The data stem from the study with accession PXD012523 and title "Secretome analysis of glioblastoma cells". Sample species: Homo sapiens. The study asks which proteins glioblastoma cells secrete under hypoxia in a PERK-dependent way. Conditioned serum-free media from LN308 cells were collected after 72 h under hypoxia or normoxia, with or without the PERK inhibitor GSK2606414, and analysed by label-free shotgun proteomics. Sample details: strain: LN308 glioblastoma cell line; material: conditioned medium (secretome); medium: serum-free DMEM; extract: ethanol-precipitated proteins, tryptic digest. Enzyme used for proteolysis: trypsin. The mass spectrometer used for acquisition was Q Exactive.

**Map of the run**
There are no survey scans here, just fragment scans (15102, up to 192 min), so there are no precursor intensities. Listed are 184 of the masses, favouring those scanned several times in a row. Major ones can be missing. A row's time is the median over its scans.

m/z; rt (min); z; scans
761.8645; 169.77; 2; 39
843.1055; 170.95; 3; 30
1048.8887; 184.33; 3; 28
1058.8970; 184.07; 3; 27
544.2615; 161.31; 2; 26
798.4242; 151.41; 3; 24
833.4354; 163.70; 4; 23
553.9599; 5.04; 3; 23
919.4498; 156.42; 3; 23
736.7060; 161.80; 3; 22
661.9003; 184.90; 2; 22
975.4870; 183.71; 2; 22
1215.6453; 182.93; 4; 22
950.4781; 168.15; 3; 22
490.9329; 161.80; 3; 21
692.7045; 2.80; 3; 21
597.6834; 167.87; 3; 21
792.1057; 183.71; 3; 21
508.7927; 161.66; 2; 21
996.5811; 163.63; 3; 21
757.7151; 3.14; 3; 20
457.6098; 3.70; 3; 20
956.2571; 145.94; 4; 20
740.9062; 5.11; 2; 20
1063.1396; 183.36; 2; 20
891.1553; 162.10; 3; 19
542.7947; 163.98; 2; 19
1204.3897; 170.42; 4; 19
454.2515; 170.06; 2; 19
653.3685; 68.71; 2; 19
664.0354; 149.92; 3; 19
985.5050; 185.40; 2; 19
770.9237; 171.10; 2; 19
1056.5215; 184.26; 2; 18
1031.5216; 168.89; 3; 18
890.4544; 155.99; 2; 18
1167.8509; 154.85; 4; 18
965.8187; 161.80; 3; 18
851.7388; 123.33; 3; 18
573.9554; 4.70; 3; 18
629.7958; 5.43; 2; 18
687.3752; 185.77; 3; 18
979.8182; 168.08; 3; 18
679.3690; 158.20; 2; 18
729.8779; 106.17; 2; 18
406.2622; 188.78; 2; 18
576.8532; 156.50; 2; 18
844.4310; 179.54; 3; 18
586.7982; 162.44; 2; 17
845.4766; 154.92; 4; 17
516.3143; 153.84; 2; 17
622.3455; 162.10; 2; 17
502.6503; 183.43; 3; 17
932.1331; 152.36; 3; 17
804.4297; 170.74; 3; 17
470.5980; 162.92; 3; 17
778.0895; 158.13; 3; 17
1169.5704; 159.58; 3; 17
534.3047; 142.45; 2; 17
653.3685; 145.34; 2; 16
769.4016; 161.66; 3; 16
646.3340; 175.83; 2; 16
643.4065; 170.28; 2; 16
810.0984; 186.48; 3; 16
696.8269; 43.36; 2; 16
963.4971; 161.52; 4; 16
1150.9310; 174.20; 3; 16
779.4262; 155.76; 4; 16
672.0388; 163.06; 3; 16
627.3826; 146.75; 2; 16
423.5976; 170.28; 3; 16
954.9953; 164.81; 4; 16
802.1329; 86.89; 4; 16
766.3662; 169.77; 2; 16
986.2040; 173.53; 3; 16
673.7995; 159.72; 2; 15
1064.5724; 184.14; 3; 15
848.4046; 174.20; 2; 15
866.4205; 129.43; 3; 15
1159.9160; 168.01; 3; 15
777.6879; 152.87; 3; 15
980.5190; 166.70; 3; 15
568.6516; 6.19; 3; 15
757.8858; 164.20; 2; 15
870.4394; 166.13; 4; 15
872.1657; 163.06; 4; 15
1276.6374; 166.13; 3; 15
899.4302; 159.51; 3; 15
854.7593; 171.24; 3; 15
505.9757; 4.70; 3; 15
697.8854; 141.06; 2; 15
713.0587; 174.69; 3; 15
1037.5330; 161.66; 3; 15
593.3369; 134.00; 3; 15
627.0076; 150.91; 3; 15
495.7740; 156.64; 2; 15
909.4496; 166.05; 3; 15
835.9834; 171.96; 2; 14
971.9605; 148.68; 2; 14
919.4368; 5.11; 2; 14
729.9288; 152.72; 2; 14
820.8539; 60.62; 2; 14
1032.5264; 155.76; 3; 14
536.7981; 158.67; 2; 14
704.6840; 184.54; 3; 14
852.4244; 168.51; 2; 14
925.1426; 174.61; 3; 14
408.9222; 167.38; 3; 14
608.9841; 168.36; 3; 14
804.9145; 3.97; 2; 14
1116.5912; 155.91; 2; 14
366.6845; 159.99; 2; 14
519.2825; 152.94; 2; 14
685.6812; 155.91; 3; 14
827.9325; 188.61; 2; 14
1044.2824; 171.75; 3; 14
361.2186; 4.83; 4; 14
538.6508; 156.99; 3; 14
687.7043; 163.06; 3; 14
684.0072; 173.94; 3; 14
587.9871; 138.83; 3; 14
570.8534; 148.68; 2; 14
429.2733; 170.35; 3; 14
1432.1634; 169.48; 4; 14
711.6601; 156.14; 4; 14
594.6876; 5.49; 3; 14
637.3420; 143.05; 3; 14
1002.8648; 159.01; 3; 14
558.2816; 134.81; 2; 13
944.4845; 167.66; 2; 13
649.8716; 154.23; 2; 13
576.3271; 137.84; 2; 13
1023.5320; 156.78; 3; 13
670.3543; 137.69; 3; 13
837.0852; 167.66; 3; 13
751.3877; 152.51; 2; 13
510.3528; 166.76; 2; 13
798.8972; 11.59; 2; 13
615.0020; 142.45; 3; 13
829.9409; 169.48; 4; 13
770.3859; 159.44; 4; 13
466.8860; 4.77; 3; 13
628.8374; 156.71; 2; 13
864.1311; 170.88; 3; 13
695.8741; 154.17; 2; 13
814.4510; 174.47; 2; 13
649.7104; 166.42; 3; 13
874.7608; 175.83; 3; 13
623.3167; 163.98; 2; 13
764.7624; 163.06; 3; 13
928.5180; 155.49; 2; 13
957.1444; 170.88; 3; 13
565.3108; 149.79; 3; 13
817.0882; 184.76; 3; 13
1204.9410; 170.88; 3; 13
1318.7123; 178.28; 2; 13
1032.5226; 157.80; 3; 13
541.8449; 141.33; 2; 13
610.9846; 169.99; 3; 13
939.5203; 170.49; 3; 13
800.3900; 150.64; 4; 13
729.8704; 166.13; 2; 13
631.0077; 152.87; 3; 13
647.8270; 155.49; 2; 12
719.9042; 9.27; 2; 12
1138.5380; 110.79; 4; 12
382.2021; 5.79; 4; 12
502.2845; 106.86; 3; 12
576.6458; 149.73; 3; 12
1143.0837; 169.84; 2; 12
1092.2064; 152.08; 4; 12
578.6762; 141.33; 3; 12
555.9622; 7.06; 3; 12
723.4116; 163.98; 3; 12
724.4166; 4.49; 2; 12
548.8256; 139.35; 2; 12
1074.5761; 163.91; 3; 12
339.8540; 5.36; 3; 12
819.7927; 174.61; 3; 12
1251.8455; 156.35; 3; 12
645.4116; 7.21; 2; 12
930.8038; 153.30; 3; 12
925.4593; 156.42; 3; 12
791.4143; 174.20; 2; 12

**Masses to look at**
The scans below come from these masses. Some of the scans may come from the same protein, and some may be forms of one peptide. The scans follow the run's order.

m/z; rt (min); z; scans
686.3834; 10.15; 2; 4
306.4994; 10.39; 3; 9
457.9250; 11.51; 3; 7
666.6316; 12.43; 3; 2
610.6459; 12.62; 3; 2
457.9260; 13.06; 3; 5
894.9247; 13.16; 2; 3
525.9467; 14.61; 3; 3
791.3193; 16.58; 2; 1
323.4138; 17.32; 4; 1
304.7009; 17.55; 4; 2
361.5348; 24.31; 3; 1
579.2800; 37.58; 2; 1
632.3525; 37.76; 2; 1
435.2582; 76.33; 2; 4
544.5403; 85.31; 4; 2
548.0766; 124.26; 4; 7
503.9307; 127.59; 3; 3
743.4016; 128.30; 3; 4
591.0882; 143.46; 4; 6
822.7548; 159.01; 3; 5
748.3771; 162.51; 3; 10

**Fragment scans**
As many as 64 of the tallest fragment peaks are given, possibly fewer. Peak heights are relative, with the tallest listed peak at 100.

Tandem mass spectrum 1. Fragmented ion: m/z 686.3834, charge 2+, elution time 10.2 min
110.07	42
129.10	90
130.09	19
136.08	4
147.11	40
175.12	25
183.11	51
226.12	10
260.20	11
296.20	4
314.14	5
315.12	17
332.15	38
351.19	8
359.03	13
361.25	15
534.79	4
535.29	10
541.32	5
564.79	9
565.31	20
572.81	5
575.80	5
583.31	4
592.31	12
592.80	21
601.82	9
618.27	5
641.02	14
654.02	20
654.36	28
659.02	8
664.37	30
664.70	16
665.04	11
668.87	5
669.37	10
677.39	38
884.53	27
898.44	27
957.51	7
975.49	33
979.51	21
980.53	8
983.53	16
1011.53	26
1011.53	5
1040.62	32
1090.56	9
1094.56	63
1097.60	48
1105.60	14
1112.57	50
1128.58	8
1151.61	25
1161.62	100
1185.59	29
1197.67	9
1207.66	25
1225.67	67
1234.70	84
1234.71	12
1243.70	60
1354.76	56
Matches:
* HH[+57.0215]RPGQQITLK (confidence 0.70)
From: Complement C3 (C3, Q2UVX4, Bos taurus), a common contaminant, if the peptide is right
Marked peaks:
- Imm-H, 110.07
- y(1)-H2O, 129.10
- y(1)-NH3, 130.09
- y(1), 147.11
- y(2), 260.20
- b(2)-H2O, 314.14
- b(2), 332.15
- y(3), 361.25
- y(8), 884.53
- b(7), 898.44
- a(8), 983.53
- b(8), 1011.53
- y(9), 1040.62
- b(9)-H2O, 1094.56
- b(9), 1112.57
- b(10)-H2O, 1207.66
- b(10), 1225.67
- y(10), 1234.70

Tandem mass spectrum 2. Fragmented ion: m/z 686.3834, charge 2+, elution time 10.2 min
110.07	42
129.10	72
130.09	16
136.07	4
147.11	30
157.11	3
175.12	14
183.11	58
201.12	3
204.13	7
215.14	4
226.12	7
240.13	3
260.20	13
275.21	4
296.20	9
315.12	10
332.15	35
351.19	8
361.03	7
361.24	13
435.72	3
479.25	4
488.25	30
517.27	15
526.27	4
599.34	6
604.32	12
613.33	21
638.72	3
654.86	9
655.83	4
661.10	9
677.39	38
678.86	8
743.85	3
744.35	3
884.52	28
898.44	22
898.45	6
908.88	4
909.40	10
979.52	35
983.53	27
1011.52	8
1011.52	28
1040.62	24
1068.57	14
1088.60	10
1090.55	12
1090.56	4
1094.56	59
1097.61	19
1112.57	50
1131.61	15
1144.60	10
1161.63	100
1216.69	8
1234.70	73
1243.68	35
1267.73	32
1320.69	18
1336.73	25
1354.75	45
Matches:
* HH[+57.0215]RPGQQITLK (confidence 0.80)
From: Complement C3 (C3, Q2UVX4, Bos taurus), a common contaminant, if the peptide is right
Marked peaks:
- Imm-H, 110.07
- y(1)-H2O, 129.10
- y(1)-NH3, 130.09
- y(1), 147.11
- IT internal, 215.14
- y(2), 260.20
- b(2), 332.15
- H[+57.0215]R internal, 351.19
- y(3), 361.24
- b(3), 488.25
- b(10)-H2O^2, 604.32
- b(10)^2, 613.33
- precursor-H2O^2, 677.39
- y(8), 884.52
- b(7), 898.44
- a(8), 983.53
- b(8), 1011.52
- y(9), 1040.62
- b(9)-H2O, 1094.56
- b(9), 1112.57
- y(10)-H2O, 1216.69
- y(10), 1234.70

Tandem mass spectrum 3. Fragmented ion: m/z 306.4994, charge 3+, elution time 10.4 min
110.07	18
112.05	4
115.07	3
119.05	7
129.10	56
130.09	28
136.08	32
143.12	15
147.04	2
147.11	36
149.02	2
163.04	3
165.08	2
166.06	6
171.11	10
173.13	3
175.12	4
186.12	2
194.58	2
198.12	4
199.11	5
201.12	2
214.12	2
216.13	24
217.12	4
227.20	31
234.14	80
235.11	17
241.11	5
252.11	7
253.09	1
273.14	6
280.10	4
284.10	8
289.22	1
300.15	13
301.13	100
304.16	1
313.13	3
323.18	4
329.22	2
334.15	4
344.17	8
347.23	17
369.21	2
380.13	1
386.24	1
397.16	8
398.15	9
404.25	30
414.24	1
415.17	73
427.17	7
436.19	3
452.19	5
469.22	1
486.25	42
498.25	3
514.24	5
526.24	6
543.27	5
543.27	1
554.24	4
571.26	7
Matches:
* YHNVGLSK (confidence 0.99)
From: Heterogeneous nuclear ribonucleoprotein D0 (HNRNPD, Q14103)
Marked peaks:
- Imm-H, 110.07
- y(1)-H2O, 129.10
- y(1)-NH3, 130.09
- Imm-Y, 136.08
- GL-CO internal, 143.12
- y(1), 147.11
- GL internal, 171.11
- LS-CO internal, 173.13
- NV-CO internal, 186.12
- LS internal, 201.12
- NV internal, 214.12
- y(2)-H2O, 216.13
- y(2)-NH3, 217.12
- y(2), 234.14
- HN internal, 252.11
- a(2), 273.14
- b(2), 301.13
- y(3)-H2O, 329.22
- y(3), 347.23
- y(4)-H2O, 386.24
- b(3)-H2O, 397.16
- b(3)-NH3, 398.15
- y(4), 404.25
- b(3), 415.17
- a(4), 486.25
- b(4), 514.24
- a(5), 543.27
- b(5)-NH3, 554.24
- b(5), 571.26

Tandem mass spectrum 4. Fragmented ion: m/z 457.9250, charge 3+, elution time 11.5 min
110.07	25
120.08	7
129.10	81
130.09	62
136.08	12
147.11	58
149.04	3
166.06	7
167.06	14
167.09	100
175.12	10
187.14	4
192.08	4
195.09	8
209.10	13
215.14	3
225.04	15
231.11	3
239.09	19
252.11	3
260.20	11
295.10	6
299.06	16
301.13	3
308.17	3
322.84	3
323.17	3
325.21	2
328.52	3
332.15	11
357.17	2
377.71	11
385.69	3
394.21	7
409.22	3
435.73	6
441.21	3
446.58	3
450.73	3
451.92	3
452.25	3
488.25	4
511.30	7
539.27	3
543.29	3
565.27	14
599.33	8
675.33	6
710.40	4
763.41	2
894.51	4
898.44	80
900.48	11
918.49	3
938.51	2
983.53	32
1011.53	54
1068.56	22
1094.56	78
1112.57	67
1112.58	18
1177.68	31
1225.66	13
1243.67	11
Matches:
* [+57.0215]-HHRPGQQITLK (confidence 0.60)
* H[+57.0215]HRPGQQITLK (confidence 0.25)
Too few site-determining ions to place the modification firmly.
From: Complement C3 (C3, Q2UVX4, Bos taurus), a common contaminant
Marked peaks for the leading candidate:
- Imm-H, 110.07
- y(1)-H2O, 129.10
- y(1)-NH3, 130.09
- y(1), 147.11
- a(1), 167.09
- IT-CO internal, 187.14
- b(1), 195.09
- IT internal, 215.14
- y(2), 260.20
- b(2), 332.15
- b(6)^2, 385.69
- b(7)-NH3^2, 441.21
- precursor-H2O^3, 451.92
- precursor-NH3^3, 452.25
- b(3), 488.25
- b(7), 898.44
- a(8), 983.53
- b(8), 1011.53
- b(9)-H2O, 1094.56
- b(9), 1112.57
- y(10), 1177.68
- b(10), 1225.66

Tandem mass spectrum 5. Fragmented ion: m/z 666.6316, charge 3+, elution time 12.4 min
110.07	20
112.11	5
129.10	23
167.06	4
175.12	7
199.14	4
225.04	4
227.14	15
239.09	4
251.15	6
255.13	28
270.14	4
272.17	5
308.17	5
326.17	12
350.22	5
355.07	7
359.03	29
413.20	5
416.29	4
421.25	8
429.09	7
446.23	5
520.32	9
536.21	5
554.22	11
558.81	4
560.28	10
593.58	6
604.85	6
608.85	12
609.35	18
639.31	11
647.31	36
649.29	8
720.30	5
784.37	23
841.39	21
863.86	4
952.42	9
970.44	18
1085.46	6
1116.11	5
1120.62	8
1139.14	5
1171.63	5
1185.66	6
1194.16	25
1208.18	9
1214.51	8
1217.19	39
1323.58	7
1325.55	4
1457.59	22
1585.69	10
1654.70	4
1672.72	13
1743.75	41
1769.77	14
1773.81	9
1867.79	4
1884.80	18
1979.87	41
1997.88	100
Matches:
* [+26.0157]-IDASKNEEDEGHSNSSPR (confidence 0.90)
From: Heterogeneous nuclear ribonucleoprotein D0 (HNRNPD, Q14103)
Marked peaks:
- Imm-H, 110.07
- a(1), 112.11
- y(1), 175.12
- a(2), 227.14
- b(2), 255.13
- y(2), 272.17
- b(3), 326.17
- b(4), 413.20
- y(4), 446.23
- y(5), 560.28
- y(6), 647.31
- y(13)-H2O^2, 720.30
- y(8), 841.39
- b(16)^2, 863.86
- y(9)-H2O, 952.42
- y(9), 970.44
- y(10), 1085.46
- b(11), 1214.51
- y(13), 1457.59
- y(14), 1585.69
- y(15)-H2O, 1654.70
- y(15), 1672.72
- y(16), 1743.75
- precursor, 1997.88

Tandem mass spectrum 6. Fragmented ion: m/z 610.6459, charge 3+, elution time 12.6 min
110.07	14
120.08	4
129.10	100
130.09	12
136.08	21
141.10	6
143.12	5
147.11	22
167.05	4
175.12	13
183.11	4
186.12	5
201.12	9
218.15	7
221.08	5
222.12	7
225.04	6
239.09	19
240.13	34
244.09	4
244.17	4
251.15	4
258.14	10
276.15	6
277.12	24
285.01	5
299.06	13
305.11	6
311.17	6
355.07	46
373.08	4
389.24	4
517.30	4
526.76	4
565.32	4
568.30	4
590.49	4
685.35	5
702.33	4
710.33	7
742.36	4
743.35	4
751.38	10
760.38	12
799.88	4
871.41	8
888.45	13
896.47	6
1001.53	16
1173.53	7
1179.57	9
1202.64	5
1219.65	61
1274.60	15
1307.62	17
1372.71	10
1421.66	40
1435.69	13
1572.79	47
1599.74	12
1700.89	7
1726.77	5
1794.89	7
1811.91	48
Matches:
* EKAENEKIQNEQLEK (confidence 0.99)
From: Nucleoprotein TPR (TPR, P12270)
Marked peaks:
- y(1)-H2O, 129.10
- y(1)-NH3, 130.09
- y(1), 147.11
- b(2)-H2O, 240.13
- b(2), 258.14
- y(2), 276.15
- b(3)-H2O, 311.17
- y(3), 389.24
- y(4), 517.30
- y(9)^2, 565.32
- y(6)-NH3, 743.35
- y(12)^2, 751.38
- y(6), 760.38
- y(7)-NH3, 871.41
- y(7), 888.45
- y(8), 1001.53
- y(11), 1372.71
- y(13), 1572.79
- y(14), 1700.89

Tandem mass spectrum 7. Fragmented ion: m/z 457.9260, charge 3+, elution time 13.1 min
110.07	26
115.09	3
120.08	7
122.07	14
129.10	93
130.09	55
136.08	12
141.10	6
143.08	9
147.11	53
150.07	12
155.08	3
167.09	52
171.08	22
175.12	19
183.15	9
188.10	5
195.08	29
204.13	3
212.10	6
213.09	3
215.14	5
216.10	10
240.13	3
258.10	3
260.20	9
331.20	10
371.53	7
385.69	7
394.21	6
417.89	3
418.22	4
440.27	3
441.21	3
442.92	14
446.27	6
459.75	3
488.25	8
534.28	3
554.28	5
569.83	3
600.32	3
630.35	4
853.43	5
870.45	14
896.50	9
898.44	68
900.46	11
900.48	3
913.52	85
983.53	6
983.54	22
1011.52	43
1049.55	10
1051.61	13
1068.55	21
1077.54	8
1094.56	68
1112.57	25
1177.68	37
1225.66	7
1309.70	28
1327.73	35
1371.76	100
Matches:
* HH[+57.0215]RPGQQITLK (confidence 0.30)
* H[+57.0215]HRPGQQITLK (confidence 0.25)
* [+57.0215]-HHRPGQQITLK (confidence 0.15)
Too few site-determining ions to place the modification firmly.
From: Complement C3 (C3, Q2UVX4, Bos taurus), a common contaminant, if the peptide is right
Marked peaks for the leading candidate:
- Imm-H, 110.07
- y(1)-H2O, 129.10
- y(1)-NH3, 130.09
- y(1), 147.11
- y(2), 260.20
- b(6)^2, 385.69
- b(7)-NH3^2, 441.21
- b(3), 488.25
- a(7), 870.45
- b(7), 898.44
- a(8), 983.53
- b(8), 1011.52
- b(9)-H2O, 1094.56
- b(9), 1112.57
- b(10), 1225.66
- precursor, 1371.76

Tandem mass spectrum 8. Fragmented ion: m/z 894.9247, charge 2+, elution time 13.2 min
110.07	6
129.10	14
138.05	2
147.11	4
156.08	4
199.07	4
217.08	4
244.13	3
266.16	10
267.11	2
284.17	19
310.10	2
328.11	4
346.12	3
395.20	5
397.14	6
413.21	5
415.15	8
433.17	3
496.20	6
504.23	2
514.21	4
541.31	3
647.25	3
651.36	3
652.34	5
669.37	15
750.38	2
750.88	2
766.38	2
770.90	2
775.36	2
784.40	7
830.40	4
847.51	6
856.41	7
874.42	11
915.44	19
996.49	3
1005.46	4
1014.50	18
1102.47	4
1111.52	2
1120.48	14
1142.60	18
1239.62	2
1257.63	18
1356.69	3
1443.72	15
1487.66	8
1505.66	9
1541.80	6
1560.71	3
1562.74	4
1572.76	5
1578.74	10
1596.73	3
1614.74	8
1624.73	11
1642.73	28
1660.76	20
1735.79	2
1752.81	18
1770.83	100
Matches:
* ESESVDKVMDQKEHK (confidence 0.99)
From: Heterogeneous nuclear ribonucleoprotein D0 (HNRNPD, Q14103)
Marked peaks:
- Imm-H, 110.07
- y(1)-H2O, 129.10
- y(1), 147.11
- b(2)-H2O, 199.07
- b(2), 217.08
- DK internal, 244.13
- y(2)-H2O, 266.16
- EH internal, 267.11
- y(2), 284.17
- b(3)-H2O, 328.11
- b(3), 346.12
- y(3)-H2O, 395.20
- y(3), 413.21
- b(4)-H2O, 415.15
- b(5)-H2O, 514.21
- y(4), 541.31
- b(6), 647.25
- y(5)-H2O, 651.36
- y(5)-NH3, 652.34
- y(5), 669.37
- y(6), 784.40
- y(14)^2, 830.40
- b(8)-H2O, 856.41
- b(8), 874.42
- y(7), 915.44
- y(8)-H2O, 996.49
- b(9), 1005.46
- y(8), 1014.50
- b(10)-H2O, 1102.47
- b(10), 1120.48
- y(9), 1142.60
- y(10)-H2O, 1239.62
- y(10), 1257.63
- y(11), 1356.69
- y(12), 1443.72
- b(13)-H2O, 1487.66
- y(13), 1572.76
- a(14), 1614.74
- b(14)-H2O, 1624.73
- b(14), 1642.73

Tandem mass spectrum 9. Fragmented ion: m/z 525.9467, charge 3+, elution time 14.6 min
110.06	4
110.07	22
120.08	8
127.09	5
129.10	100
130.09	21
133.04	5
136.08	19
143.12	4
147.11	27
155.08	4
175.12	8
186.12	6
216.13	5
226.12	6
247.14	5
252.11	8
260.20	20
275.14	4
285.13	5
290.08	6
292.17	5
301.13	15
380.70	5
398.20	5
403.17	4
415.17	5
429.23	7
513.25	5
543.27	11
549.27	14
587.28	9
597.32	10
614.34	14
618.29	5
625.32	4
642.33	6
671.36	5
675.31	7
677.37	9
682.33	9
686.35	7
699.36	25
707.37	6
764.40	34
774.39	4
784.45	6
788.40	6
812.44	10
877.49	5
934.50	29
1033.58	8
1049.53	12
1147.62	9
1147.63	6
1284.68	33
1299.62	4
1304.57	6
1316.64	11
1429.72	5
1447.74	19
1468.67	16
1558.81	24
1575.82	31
Matches:
* KYHNVGLSKC[+57.0215]EIK (confidence 0.99)
From: Heterogeneous nuclear ribonucleoprotein D0 (HNRNPD, Q14103)
Marked peaks:
- Imm-H, 110.07
- y(1)-H2O, 129.10
- y(1)-NH3, 130.09
- Imm-C(cam), 133.04
- Imm-Y, 136.08
- y(1), 147.11
- SK internal, 216.13
- HN internal, 252.11
- y(2), 260.20
- y(4)^2, 275.14
- C[+57.0215]E internal, 290.08
- b(2), 292.17
- YH internal, 301.13
- C[+57.0215]EI internal, 403.17
- YHN internal, 415.17
- b(3), 429.23
- b(4), 543.27
- y(4), 549.27
- a(5), 614.34
- b(5), 642.33
- a(6), 671.36
- y(5), 677.37
- b(6)-NH3, 682.33
- b(6), 699.36
- y(6), 764.40
- a(7), 784.45
- b(7), 812.44
- y(7), 877.49
- y(8), 934.50
- y(9), 1033.58
- y(10), 1147.62
- y(11), 1284.68
- b(11)-NH3, 1299.62
- b(11), 1316.64
- b(12), 1429.72
- y(12), 1447.74
- precursor, 1575.82

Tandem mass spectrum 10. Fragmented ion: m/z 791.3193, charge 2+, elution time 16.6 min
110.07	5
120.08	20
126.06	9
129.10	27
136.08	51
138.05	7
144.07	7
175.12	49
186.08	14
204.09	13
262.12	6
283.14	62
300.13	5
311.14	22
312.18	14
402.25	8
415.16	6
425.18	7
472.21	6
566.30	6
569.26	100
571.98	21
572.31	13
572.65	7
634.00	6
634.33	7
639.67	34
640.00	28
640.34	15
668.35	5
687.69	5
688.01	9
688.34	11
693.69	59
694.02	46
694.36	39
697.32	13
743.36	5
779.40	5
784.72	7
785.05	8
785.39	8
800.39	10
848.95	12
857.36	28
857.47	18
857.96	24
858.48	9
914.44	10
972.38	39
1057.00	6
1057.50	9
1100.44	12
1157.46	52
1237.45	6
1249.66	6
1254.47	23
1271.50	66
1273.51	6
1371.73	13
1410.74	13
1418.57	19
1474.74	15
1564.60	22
Matches:
* YFNGQDC[+57.0215]QPC[+57.0215]HR (confidence 0.99)
From: Proprotein convertase subtilisin/kexin type 5 (PCSK5, Q92824)
Marked peaks:
- Imm-H, 110.07
- Imm-F, 120.08
- Imm-Y, 136.08
- y(1), 175.12
- FN internal, 262.12
- a(2), 283.14
- NGQ internal, 300.13
- b(2), 311.14
- y(2), 312.18
- NGQD internal, 415.16
- b(3), 425.18
- y(3), 472.21
- y(4), 569.26
- y(5), 697.32
- y(6), 857.36
- y(7), 972.38
- y(8), 1100.44
- y(9), 1157.46
- y(10)-NH3, 1254.47
- y(10), 1271.50
- y(11), 1418.57

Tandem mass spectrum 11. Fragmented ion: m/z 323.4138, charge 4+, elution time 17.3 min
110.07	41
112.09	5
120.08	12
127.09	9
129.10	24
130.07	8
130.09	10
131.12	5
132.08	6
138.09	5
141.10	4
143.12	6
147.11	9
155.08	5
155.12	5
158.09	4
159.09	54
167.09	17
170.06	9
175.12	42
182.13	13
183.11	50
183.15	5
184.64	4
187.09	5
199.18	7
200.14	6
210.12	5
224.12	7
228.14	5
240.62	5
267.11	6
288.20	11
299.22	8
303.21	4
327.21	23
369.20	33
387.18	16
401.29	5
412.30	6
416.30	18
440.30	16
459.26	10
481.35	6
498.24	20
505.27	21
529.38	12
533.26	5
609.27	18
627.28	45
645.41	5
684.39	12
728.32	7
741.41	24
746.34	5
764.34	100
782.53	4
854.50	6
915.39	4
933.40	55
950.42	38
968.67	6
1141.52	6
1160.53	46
Matches:
* IQVWHEEH[+57.0215]R (confidence 0.75)
From: Moesin (MSN, P26038), if the peptide is right
Marked peaks:
- Imm-H, 110.07
- Imm-R-NH3, 112.09
- y(1)-NH3, 158.09
- Imm-W, 159.09
- y(1), 175.12
- y(3)-H2O^2, 240.62
- HE internal, 267.11
- y(2), 369.20
- y(3), 498.24
- y(4)-H2O, 609.27
- y(4), 627.28
- y(5)-H2O, 746.34
- y(5), 764.34
- y(6)-NH3, 933.40
- y(6), 950.42
- y(8)-NH3, 1160.53

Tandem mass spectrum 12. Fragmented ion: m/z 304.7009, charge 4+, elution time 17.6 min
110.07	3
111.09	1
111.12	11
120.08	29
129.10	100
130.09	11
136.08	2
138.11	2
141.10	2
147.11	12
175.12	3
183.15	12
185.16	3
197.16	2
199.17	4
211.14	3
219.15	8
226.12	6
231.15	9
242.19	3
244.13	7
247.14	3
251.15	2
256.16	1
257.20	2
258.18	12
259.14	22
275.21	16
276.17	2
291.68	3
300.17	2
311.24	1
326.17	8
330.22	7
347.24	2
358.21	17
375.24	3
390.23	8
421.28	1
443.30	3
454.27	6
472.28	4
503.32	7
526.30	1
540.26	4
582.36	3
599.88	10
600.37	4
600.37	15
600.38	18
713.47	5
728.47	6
Matches:
* KFVIKPIDKK (confidence 0.99)
From: Moesin (MSN, P26038) (or a close relative)
Marked peaks:
- Imm-F, 120.08
- y(1)-H2O, 129.10
- y(1)-NH3, 130.09
- y(2)^2, 138.11
- y(1), 147.11
- y(7)^4, 211.14
- FV-CO internal, 219.15
- IK internal, 242.19
- DK internal, 244.13
- FV internal, 247.14
- y(2)-H2O, 257.20
- y(2)-NH3, 258.18
- b(2)-NH3, 259.14
- y(2), 275.21
- b(2), 276.17
- y(5)-H2O^2, 291.68
- PID internal, 326.17
- a(3), 347.24
- b(3)-NH3, 358.21
- b(3), 375.24
- y(3), 390.23
- y(7)^2, 421.28
- KPID internal, 454.27
- y(4), 503.32
- y(5)-H2O, 582.36
- y(5), 600.37
- b(6), 713.47
- y(6), 728.47

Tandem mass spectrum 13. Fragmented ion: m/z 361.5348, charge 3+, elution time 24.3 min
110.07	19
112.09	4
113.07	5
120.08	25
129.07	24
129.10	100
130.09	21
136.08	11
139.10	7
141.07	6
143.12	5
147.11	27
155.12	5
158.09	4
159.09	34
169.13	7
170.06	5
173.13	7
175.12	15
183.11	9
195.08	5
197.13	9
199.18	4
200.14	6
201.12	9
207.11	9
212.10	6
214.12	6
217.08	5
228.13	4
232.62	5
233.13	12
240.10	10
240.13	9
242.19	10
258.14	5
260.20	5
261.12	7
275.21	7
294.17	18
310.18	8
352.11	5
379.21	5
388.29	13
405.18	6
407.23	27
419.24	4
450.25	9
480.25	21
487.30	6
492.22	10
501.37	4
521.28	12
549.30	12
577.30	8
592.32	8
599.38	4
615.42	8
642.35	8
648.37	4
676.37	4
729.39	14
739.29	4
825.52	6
Matches:
* RHWPVPYK (confidence 0.99)
From: Bis(monoacylglycero)phosphate synthase CLN5 (CLN5, O75503)
Marked peaks:
- Imm-H, 110.07
- Imm-R-NH3, 112.09
- y(1)-H2O, 129.10
- y(1)-NH3, 130.09
- Imm-Y, 136.08
- y(1), 147.11
- Imm-W, 159.09
- b(2), 294.17
- y(2), 310.18
- y(3), 407.23
- b(3), 480.25
- a(4), 549.30
- b(4), 577.30
- a(5), 648.37
- b(5), 676.37

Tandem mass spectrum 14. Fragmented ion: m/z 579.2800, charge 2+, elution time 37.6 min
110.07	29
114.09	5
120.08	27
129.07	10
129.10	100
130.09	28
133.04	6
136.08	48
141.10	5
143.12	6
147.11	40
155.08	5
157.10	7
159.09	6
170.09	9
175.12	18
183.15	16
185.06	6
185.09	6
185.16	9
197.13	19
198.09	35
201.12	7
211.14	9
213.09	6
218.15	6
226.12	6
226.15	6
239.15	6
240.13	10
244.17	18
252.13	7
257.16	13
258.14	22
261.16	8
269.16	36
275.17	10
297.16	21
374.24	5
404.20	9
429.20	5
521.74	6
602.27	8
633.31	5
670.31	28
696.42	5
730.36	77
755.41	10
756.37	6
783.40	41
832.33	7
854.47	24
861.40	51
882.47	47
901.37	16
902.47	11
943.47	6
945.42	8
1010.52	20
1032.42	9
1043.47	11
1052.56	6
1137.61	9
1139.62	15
Matches:
* [+26.0157]-NGVMPSHFSR (confidence 0.65)
From: Small ribosomal subunit protein eS19 (RPS19, P39019), if the peptide is right
Marked peaks:
- Imm-H, 110.07
- Imm-F, 120.08
- a(2), 170.09
- y(1), 175.12
- b(2), 198.09
- a(3), 269.16
- b(3), 297.16
- y(5), 633.31
- y(6), 730.36
- y(7), 861.40

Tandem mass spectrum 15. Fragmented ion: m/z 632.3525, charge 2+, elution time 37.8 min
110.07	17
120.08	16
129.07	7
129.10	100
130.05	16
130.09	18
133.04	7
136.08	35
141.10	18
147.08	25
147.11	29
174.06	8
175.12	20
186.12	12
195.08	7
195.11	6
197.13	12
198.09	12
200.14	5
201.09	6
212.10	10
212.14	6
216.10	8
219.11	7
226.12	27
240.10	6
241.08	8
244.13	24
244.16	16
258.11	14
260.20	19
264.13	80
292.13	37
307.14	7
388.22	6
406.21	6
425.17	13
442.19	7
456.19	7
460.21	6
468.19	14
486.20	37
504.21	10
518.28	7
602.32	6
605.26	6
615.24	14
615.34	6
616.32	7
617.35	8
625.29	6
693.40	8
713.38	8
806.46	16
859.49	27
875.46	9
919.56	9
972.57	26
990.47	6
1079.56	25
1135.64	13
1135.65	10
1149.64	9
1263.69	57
Matches:
* [+57.0215]-AYINKVEELK (confidence 0.85)
From: Acyl-CoA-binding protein (DBI, P07108)
Marked peaks:
- b(1), 129.07
- y(1)-H2O, 129.10
- y(1)-NH3, 130.09
- Imm-Y, 136.08
- y(1), 147.11
- y(2), 260.20
- a(2), 264.13
- b(2), 292.13
- y(4), 518.28
- y(5), 617.35
- y(7), 859.49
- b(7), 875.46
- y(8), 972.57
- y(9), 1135.64
- precursor, 1263.69

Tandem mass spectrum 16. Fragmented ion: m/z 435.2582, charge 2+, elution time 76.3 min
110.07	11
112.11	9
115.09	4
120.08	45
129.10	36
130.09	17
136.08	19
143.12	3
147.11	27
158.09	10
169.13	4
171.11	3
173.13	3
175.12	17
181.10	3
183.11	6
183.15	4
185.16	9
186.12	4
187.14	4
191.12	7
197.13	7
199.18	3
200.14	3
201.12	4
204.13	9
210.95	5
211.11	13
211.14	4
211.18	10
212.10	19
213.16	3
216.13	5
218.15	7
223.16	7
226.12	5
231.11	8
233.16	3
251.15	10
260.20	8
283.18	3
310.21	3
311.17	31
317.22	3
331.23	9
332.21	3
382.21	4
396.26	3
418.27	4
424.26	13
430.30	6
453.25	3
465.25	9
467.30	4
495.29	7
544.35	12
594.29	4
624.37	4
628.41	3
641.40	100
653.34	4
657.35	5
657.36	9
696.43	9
Matches:
* [+42.0106]-SVPNVLAK (confidence 0.99)
From: Isoform 8 of Breast cancer anti-estrogen resistance protein 1 (BCAR1, P56945-8)
Marked peaks:
- y(1)-H2O, 129.10
- y(1)-NH3, 130.09
- y(1), 147.11
- y(2)-H2O, 200.14
- a(2), 201.12
- b(2)-H2O, 211.11
- y(2), 218.15
- VPN internal, 311.17
- y(3), 331.23
- PNVL internal, 424.26
- y(4), 430.30
- PNVLA internal, 495.29
- y(5), 544.35
- y(6)-NH3, 624.37
- y(6), 641.40

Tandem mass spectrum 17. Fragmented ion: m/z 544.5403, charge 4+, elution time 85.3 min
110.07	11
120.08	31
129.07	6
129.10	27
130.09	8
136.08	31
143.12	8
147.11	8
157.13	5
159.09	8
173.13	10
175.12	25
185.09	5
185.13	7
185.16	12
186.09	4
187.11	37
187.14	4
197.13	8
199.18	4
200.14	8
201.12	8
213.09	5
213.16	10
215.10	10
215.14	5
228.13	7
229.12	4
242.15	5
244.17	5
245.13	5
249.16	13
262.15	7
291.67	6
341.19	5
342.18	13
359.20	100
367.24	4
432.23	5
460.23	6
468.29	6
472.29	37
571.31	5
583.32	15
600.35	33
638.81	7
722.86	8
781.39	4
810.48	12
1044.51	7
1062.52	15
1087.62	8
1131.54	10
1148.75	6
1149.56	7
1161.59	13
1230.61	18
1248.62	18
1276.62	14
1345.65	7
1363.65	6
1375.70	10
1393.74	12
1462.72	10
Matches:
* DVPDHKELNLDVSIQLPSR (confidence 0.99)
From: Complement C3 (C3, Q2UVX4, Bos taurus), a common contaminant
Marked peaks:
- Imm-H, 110.07
- SI-CO internal, 173.13
- y(1), 175.12
- PS internal, 185.09
- a(2), 187.11
- VP internal, 197.13
- SI internal, 201.12
- PD internal, 213.09
- b(2), 215.10
- y(4)-NH3^2, 228.13
- LD internal, 229.12
- IQ internal, 242.15
- y(2)-NH3, 245.13
- y(2), 262.15
- y(5)-H2O^2, 291.67
- y(3)-H2O, 341.19
- y(3)-NH3, 342.18
- y(3), 359.20
- y(4), 472.29
- y(5)-NH3, 583.32
- y(5), 600.35
- b(11)^2, 638.81
- b(13)-H2O^2, 722.86
- b(10), 1161.59
- a(11), 1248.62
- b(11), 1276.62
- b(13), 1462.72

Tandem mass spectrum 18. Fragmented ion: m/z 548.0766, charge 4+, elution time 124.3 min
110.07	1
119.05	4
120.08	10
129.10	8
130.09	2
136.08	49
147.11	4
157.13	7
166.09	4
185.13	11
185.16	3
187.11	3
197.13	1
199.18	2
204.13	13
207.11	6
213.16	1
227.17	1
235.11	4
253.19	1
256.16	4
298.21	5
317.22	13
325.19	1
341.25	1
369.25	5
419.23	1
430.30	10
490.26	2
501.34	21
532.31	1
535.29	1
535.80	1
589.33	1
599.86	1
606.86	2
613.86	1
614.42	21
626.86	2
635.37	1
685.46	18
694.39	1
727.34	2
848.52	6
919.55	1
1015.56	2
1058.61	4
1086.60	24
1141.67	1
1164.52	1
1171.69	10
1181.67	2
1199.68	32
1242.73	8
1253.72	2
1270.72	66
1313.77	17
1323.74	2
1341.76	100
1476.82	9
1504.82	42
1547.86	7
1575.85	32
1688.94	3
Matches:
* ELRRPYTVAIAAYALALLGK (confidence 0.99)
From: Complement C3 (C3, Q2UVX4, Bos taurus), a common contaminant
Marked peaks:
- y(1)-H2O, 129.10
- y(1)-NH3, 130.09
- Imm-Y, 136.08
- y(1), 147.11
- AI-CO internal, 157.13
- AI internal, 185.13
- y(2)-NH3, 187.11
- LL-CO internal, 199.18
- y(2), 204.13
- AY-CO internal, 207.11
- LL internal, 227.17
- AY internal, 235.11
- AIA internal, 256.16
- LAL internal, 298.21
- y(3), 317.22
- ALAL internal, 369.25
- IAAY internal, 419.23
- y(4), 430.30
- y(5), 501.34
- b(9)-NH3^2, 535.29
- y(6), 614.42
- b(11)-H2O^2, 626.86
- y(7), 685.46
- y(8), 848.52
- y(9), 919.55
- b(8), 1015.56
- a(9), 1058.61
- b(9), 1086.60
- a(10), 1171.69
- b(10)-H2O, 1181.67
- b(10), 1199.68
- a(11), 1242.73
- b(11), 1270.72
- a(12), 1313.77
- b(12)-H2O, 1323.74
- b(12), 1341.76
- a(13), 1476.82
- b(13), 1504.82
- a(14), 1547.86
- b(14), 1575.85
- b(15), 1688.94

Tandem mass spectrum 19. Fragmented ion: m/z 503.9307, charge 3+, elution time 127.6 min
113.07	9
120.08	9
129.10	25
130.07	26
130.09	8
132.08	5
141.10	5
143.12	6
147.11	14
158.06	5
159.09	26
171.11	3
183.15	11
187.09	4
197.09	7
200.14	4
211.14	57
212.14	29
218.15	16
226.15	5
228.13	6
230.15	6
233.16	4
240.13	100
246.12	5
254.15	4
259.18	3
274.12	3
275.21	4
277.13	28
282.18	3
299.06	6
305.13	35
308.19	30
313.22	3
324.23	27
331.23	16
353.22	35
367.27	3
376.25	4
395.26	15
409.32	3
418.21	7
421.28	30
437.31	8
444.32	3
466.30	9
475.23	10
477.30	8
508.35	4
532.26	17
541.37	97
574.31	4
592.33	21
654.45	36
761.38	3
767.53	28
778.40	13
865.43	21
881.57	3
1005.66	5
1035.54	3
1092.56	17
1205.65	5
Matches:
* [+26.0157]-MFIGGLSWDTTKK (confidence 0.90)
From: Heterogeneous nuclear ribonucleoprotein D0 (HNRNPD, Q14103)
Marked peaks:
- Imm-F, 120.08
- y(1)-H2O, 129.10
- a(1), 130.07
- y(1)-NH3, 130.09
- y(1), 147.11
- b(1), 158.06
- Imm-W, 159.09
- IGG internal, 228.13
- y(4)-H2O^2, 230.15
- y(2), 275.21
- a(2), 277.13
- b(2), 305.13
- y(3), 376.25
- b(3), 418.21
- b(4), 475.23
- y(4), 477.30
- b(5), 532.26
- y(5)-H2O, 574.31
- y(5), 592.33
- y(6)-NH3, 761.38
- y(6), 778.40
- y(7), 865.43
- y(9), 1035.54
- y(10), 1092.56
- y(11), 1205.65

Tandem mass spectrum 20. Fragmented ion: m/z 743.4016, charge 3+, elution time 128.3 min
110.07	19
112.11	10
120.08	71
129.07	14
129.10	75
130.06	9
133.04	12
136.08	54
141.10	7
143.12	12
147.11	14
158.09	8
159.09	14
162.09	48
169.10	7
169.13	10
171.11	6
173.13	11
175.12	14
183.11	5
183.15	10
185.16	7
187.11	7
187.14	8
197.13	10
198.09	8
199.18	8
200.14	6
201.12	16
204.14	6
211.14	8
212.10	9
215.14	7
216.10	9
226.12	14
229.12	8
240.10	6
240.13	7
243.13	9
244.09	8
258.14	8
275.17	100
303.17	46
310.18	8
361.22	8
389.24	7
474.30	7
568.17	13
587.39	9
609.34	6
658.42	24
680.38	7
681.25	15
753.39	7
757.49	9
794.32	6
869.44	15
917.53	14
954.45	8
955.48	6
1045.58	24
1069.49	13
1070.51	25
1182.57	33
Matches:
* KGFYLAFQDIGAC[+57.0215]VALLSVR (confidence 0.99)
From: Ephrin type-A receptor 2 (EPHA2, P29317)
Marked peaks:
- Imm-F, 120.08
- Imm-C(cam), 133.04
- Imm-Y, 136.08
- y(1)-NH3, 158.09
- b(2)-NH3, 169.10
- y(1), 175.12
- y(3), 361.22
- y(4), 474.30
- y(5), 587.39
- b(5), 609.34
- y(6), 658.42
- b(6), 680.38
- y(7), 757.49
- b(16)-NH3^2, 869.44
- y(8), 917.53
- y(10), 1045.58

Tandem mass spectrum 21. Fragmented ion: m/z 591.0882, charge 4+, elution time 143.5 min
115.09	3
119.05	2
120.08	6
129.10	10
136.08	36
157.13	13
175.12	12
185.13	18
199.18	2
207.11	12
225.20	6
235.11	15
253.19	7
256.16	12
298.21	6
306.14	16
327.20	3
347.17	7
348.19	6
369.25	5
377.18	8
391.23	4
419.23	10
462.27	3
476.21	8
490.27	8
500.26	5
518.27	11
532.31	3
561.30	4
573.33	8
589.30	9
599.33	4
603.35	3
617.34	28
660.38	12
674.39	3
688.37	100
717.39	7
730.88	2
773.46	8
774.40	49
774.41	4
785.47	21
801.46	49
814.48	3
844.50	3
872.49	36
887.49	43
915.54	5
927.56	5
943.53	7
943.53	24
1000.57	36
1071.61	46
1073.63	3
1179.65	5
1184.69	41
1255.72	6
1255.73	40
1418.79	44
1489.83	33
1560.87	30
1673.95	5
Matches:
* RPYTVAIAAYALALLGKLEGDR (confidence 0.99)
From: Complement C3 (C3, Q2UVX4, Bos taurus), a common contaminant
Marked peaks:
- Imm-Y, 136.08
- AI-CO internal, 157.13
- y(1), 175.12
- AI internal, 185.13
- AY-CO internal, 207.11
- AY internal, 235.11
- AIA internal, 256.16
- LAL internal, 298.21
- AAY internal, 306.14
- AIAA internal, 327.20
- y(3), 347.17
- YAL internal, 348.19
- ALAL internal, 369.25
- AAYA internal, 377.18
- IAAY internal, 419.23
- y(4), 476.21
- b(4)-H2O, 500.26
- b(4), 518.27
- b(5)-H2O, 599.33
- b(5), 617.34
- a(6), 660.38
- b(6), 688.37
- y(6), 717.39
- a(7), 773.46
- y(7), 774.41
- b(7), 801.46
- a(8), 844.50
- b(8), 872.49
- y(8), 887.49
- a(9), 915.54
- b(9), 943.53
- y(9), 1000.57
- y(10), 1071.61
- y(11), 1184.69
- y(12), 1255.73
- y(13), 1418.79
- y(14), 1489.83
- y(15), 1560.87
- y(16), 1673.95

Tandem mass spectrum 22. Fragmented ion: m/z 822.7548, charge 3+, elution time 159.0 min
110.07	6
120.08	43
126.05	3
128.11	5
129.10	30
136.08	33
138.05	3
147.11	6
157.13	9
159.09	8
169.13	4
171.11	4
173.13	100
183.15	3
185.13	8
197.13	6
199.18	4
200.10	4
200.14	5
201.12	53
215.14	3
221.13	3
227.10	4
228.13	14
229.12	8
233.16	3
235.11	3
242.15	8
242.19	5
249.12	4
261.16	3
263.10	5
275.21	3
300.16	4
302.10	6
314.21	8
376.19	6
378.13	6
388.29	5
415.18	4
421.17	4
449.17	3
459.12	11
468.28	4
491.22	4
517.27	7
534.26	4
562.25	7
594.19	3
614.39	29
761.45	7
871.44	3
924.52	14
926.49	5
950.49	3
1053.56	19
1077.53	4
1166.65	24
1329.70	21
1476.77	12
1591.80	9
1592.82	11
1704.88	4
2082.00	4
Matches:
* SILADDFLDFYLEYFPELKK (confidence 0.99)
From: Aminopeptidase B (RNPEP, Q9H4A4)
Marked peaks:
- Imm-F, 120.08
- y(1)-H2O, 129.10
- Imm-Y, 136.08
- y(1), 147.11
- LA-CO internal, 157.13
- a(2), 173.13
- LA internal, 185.13
- b(2), 201.12
- PE internal, 227.10
- LD internal, 229.12
- FL-CO internal, 233.16
- DF-CO internal, 235.11
- LK internal, 242.19
- FL internal, 261.16
- DF internal, 263.10
- y(2), 275.21
- LAD internal, 300.16
- ADD internal, 302.10
- b(3), 314.21
- DFL internal, 376.19
- DDF internal, 378.13
- y(3), 388.29
- LADD internal, 415.18
- ADDF internal, 449.17
- PELK internal, 468.28
- DDFL internal, 491.22
- y(5), 614.39
- y(6), 761.45
- y(7), 924.52
- y(14)^2, 926.49
- y(8), 1053.56
- y(9), 1166.65
- y(10), 1329.70
- y(11), 1476.77
- y(12), 1591.80
- y(13), 1704.88
- y(16), 2082.00

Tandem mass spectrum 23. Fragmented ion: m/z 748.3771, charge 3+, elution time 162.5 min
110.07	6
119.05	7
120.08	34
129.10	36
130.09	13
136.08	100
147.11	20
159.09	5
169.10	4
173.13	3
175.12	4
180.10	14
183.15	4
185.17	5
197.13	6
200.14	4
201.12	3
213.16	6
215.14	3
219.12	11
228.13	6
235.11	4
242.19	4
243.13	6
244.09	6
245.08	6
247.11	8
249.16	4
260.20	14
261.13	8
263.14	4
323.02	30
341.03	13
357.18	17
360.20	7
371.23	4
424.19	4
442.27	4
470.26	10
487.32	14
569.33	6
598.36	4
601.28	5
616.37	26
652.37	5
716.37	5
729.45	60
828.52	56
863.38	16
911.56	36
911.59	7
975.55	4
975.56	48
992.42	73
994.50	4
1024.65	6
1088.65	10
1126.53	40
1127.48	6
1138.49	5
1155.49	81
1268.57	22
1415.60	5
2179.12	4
Matches:
* KLEDDFDEYIM[+15.9949]VIENIIK (confidence 0.99)
From: Complement C3 (C3, Q2UVX4, Bos taurus), a common contaminant
Marked peaks:
- Imm-F, 120.08
- y(1)-H2O, 129.10
- y(1)-NH3, 130.09
- Imm-Y, 136.08
- y(1), 147.11
- VI-CO internal, 185.17
- NI-CO internal, 200.14
- VI internal, 213.16
- LE-CO internal, 215.14
- M[+15.9949]V-CO internal, 219.12
- NI internal, 228.13
- b(2), 242.19
- LE internal, 243.13
- EN internal, 244.09
- ED internal, 245.08
- M[+15.9949]V internal, 247.11
- y(2), 260.20
- IM[+15.9949] internal, 261.13
- IEN internal, 357.18
- IM[+15.9949]V internal, 360.20
- b(3), 371.23
- YIM[+15.9949] internal, 424.19
- IENI internal, 470.26
- y(4), 487.32
- y(5)-H2O, 598.36
- b(5), 601.28
- y(5), 616.37
- y(6), 729.45
- y(7), 828.52
- b(7), 863.38
- y(8)-CH4SO, 911.56
- y(8), 975.56
- b(8), 992.42
- y(9), 1088.65
- a(9), 1127.48
- b(9), 1155.49
- b(10), 1268.57
- b(11), 1415.60

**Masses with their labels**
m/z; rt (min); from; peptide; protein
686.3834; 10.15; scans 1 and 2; HH[+57.0215]RPGQQITLK (uncertain); C3 of Bos taurus, a contaminant, if the peptide is right
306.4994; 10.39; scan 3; YHNVGLSK; HNRNPD
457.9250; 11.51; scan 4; [+57.0215]-HHRPGQQITLK (site uncertain); C3 of Bos taurus, a contaminant
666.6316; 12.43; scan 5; [+26.0157]-IDASKNEEDEGHSNSSPR; HNRNPD
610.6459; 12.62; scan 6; EKAENEKIQNEQLEK; TPR
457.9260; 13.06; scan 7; HH[+57.0215]RPGQQITLK (only a guess); C3 of Bos taurus, a contaminant, if the peptide is right
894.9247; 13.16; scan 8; ESESVDKVMDQKEHK; HNRNPD
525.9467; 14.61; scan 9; KYHNVGLSKC[+57.0215]EIK; HNRNPD
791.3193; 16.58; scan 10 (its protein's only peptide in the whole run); YFNGQDC[+57.0215]QPC[+57.0215]HR; PCSK5 (rests on one peptide)
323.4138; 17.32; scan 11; IQVWHEEH[+57.0215]R (uncertain); MSN, if the peptide is right
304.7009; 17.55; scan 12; KFVIKPIDKK; MSN (or a close relative)
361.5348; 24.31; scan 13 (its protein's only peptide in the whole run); RHWPVPYK; CLN5 (rests on one peptide)
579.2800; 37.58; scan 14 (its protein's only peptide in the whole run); [+26.0157]-NGVMPSHFSR (uncertain); RPS19, if the peptide is right (rests on one peptide)
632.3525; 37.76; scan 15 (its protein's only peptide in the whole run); [+57.0215]-AYINKVEELK; DBI (rests on one peptide)
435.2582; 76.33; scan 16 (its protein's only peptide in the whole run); [+42.0106]-SVPNVLAK; BCAR1 (rests on one peptide)
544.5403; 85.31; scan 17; DVPDHKELNLDVSIQLPSR; C3 of Bos taurus, a contaminant
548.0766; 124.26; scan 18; ELRRPYTVAIAAYALALLGK; C3 of Bos taurus, a contaminant
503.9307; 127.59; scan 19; [+26.0157]-MFIGGLSWDTTKK; HNRNPD
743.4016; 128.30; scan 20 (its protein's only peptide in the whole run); KGFYLAFQDIGAC[+57.0215]VALLSVR; EPHA2 (rests on one peptide)
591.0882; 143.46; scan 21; RPYTVAIAAYALALLGKLEGDR; C3 of Bos taurus, a contaminant
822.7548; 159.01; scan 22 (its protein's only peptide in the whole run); SILADDFLDFYLEYFPELKK; RNPEP (rests on one peptide)
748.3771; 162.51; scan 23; KLEDDFDEYIM[+15.9949]VIENIIK; C3 of Bos taurus, a contaminant

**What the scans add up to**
- Scans 3, 5, 8, 9 and 19: 5 peptides of Heterogeneous nuclear ribonucleoprotein D0 (HNRNPD, Q14103). These scans cover residues 68-85, 99-111, 147-161 and 243-255 of its 355 residues.
- Scans 4, 17, 18, 21 and 23: 5 peptides of Complement C3 (C3, Q2UVX4, Bos taurus), a common contaminant. These scans cover residues 572-582, 1181-1205, 1284-1302 and 1551-1568 of its 1661 residues. Scans 1, 2 and 7 may belong here too.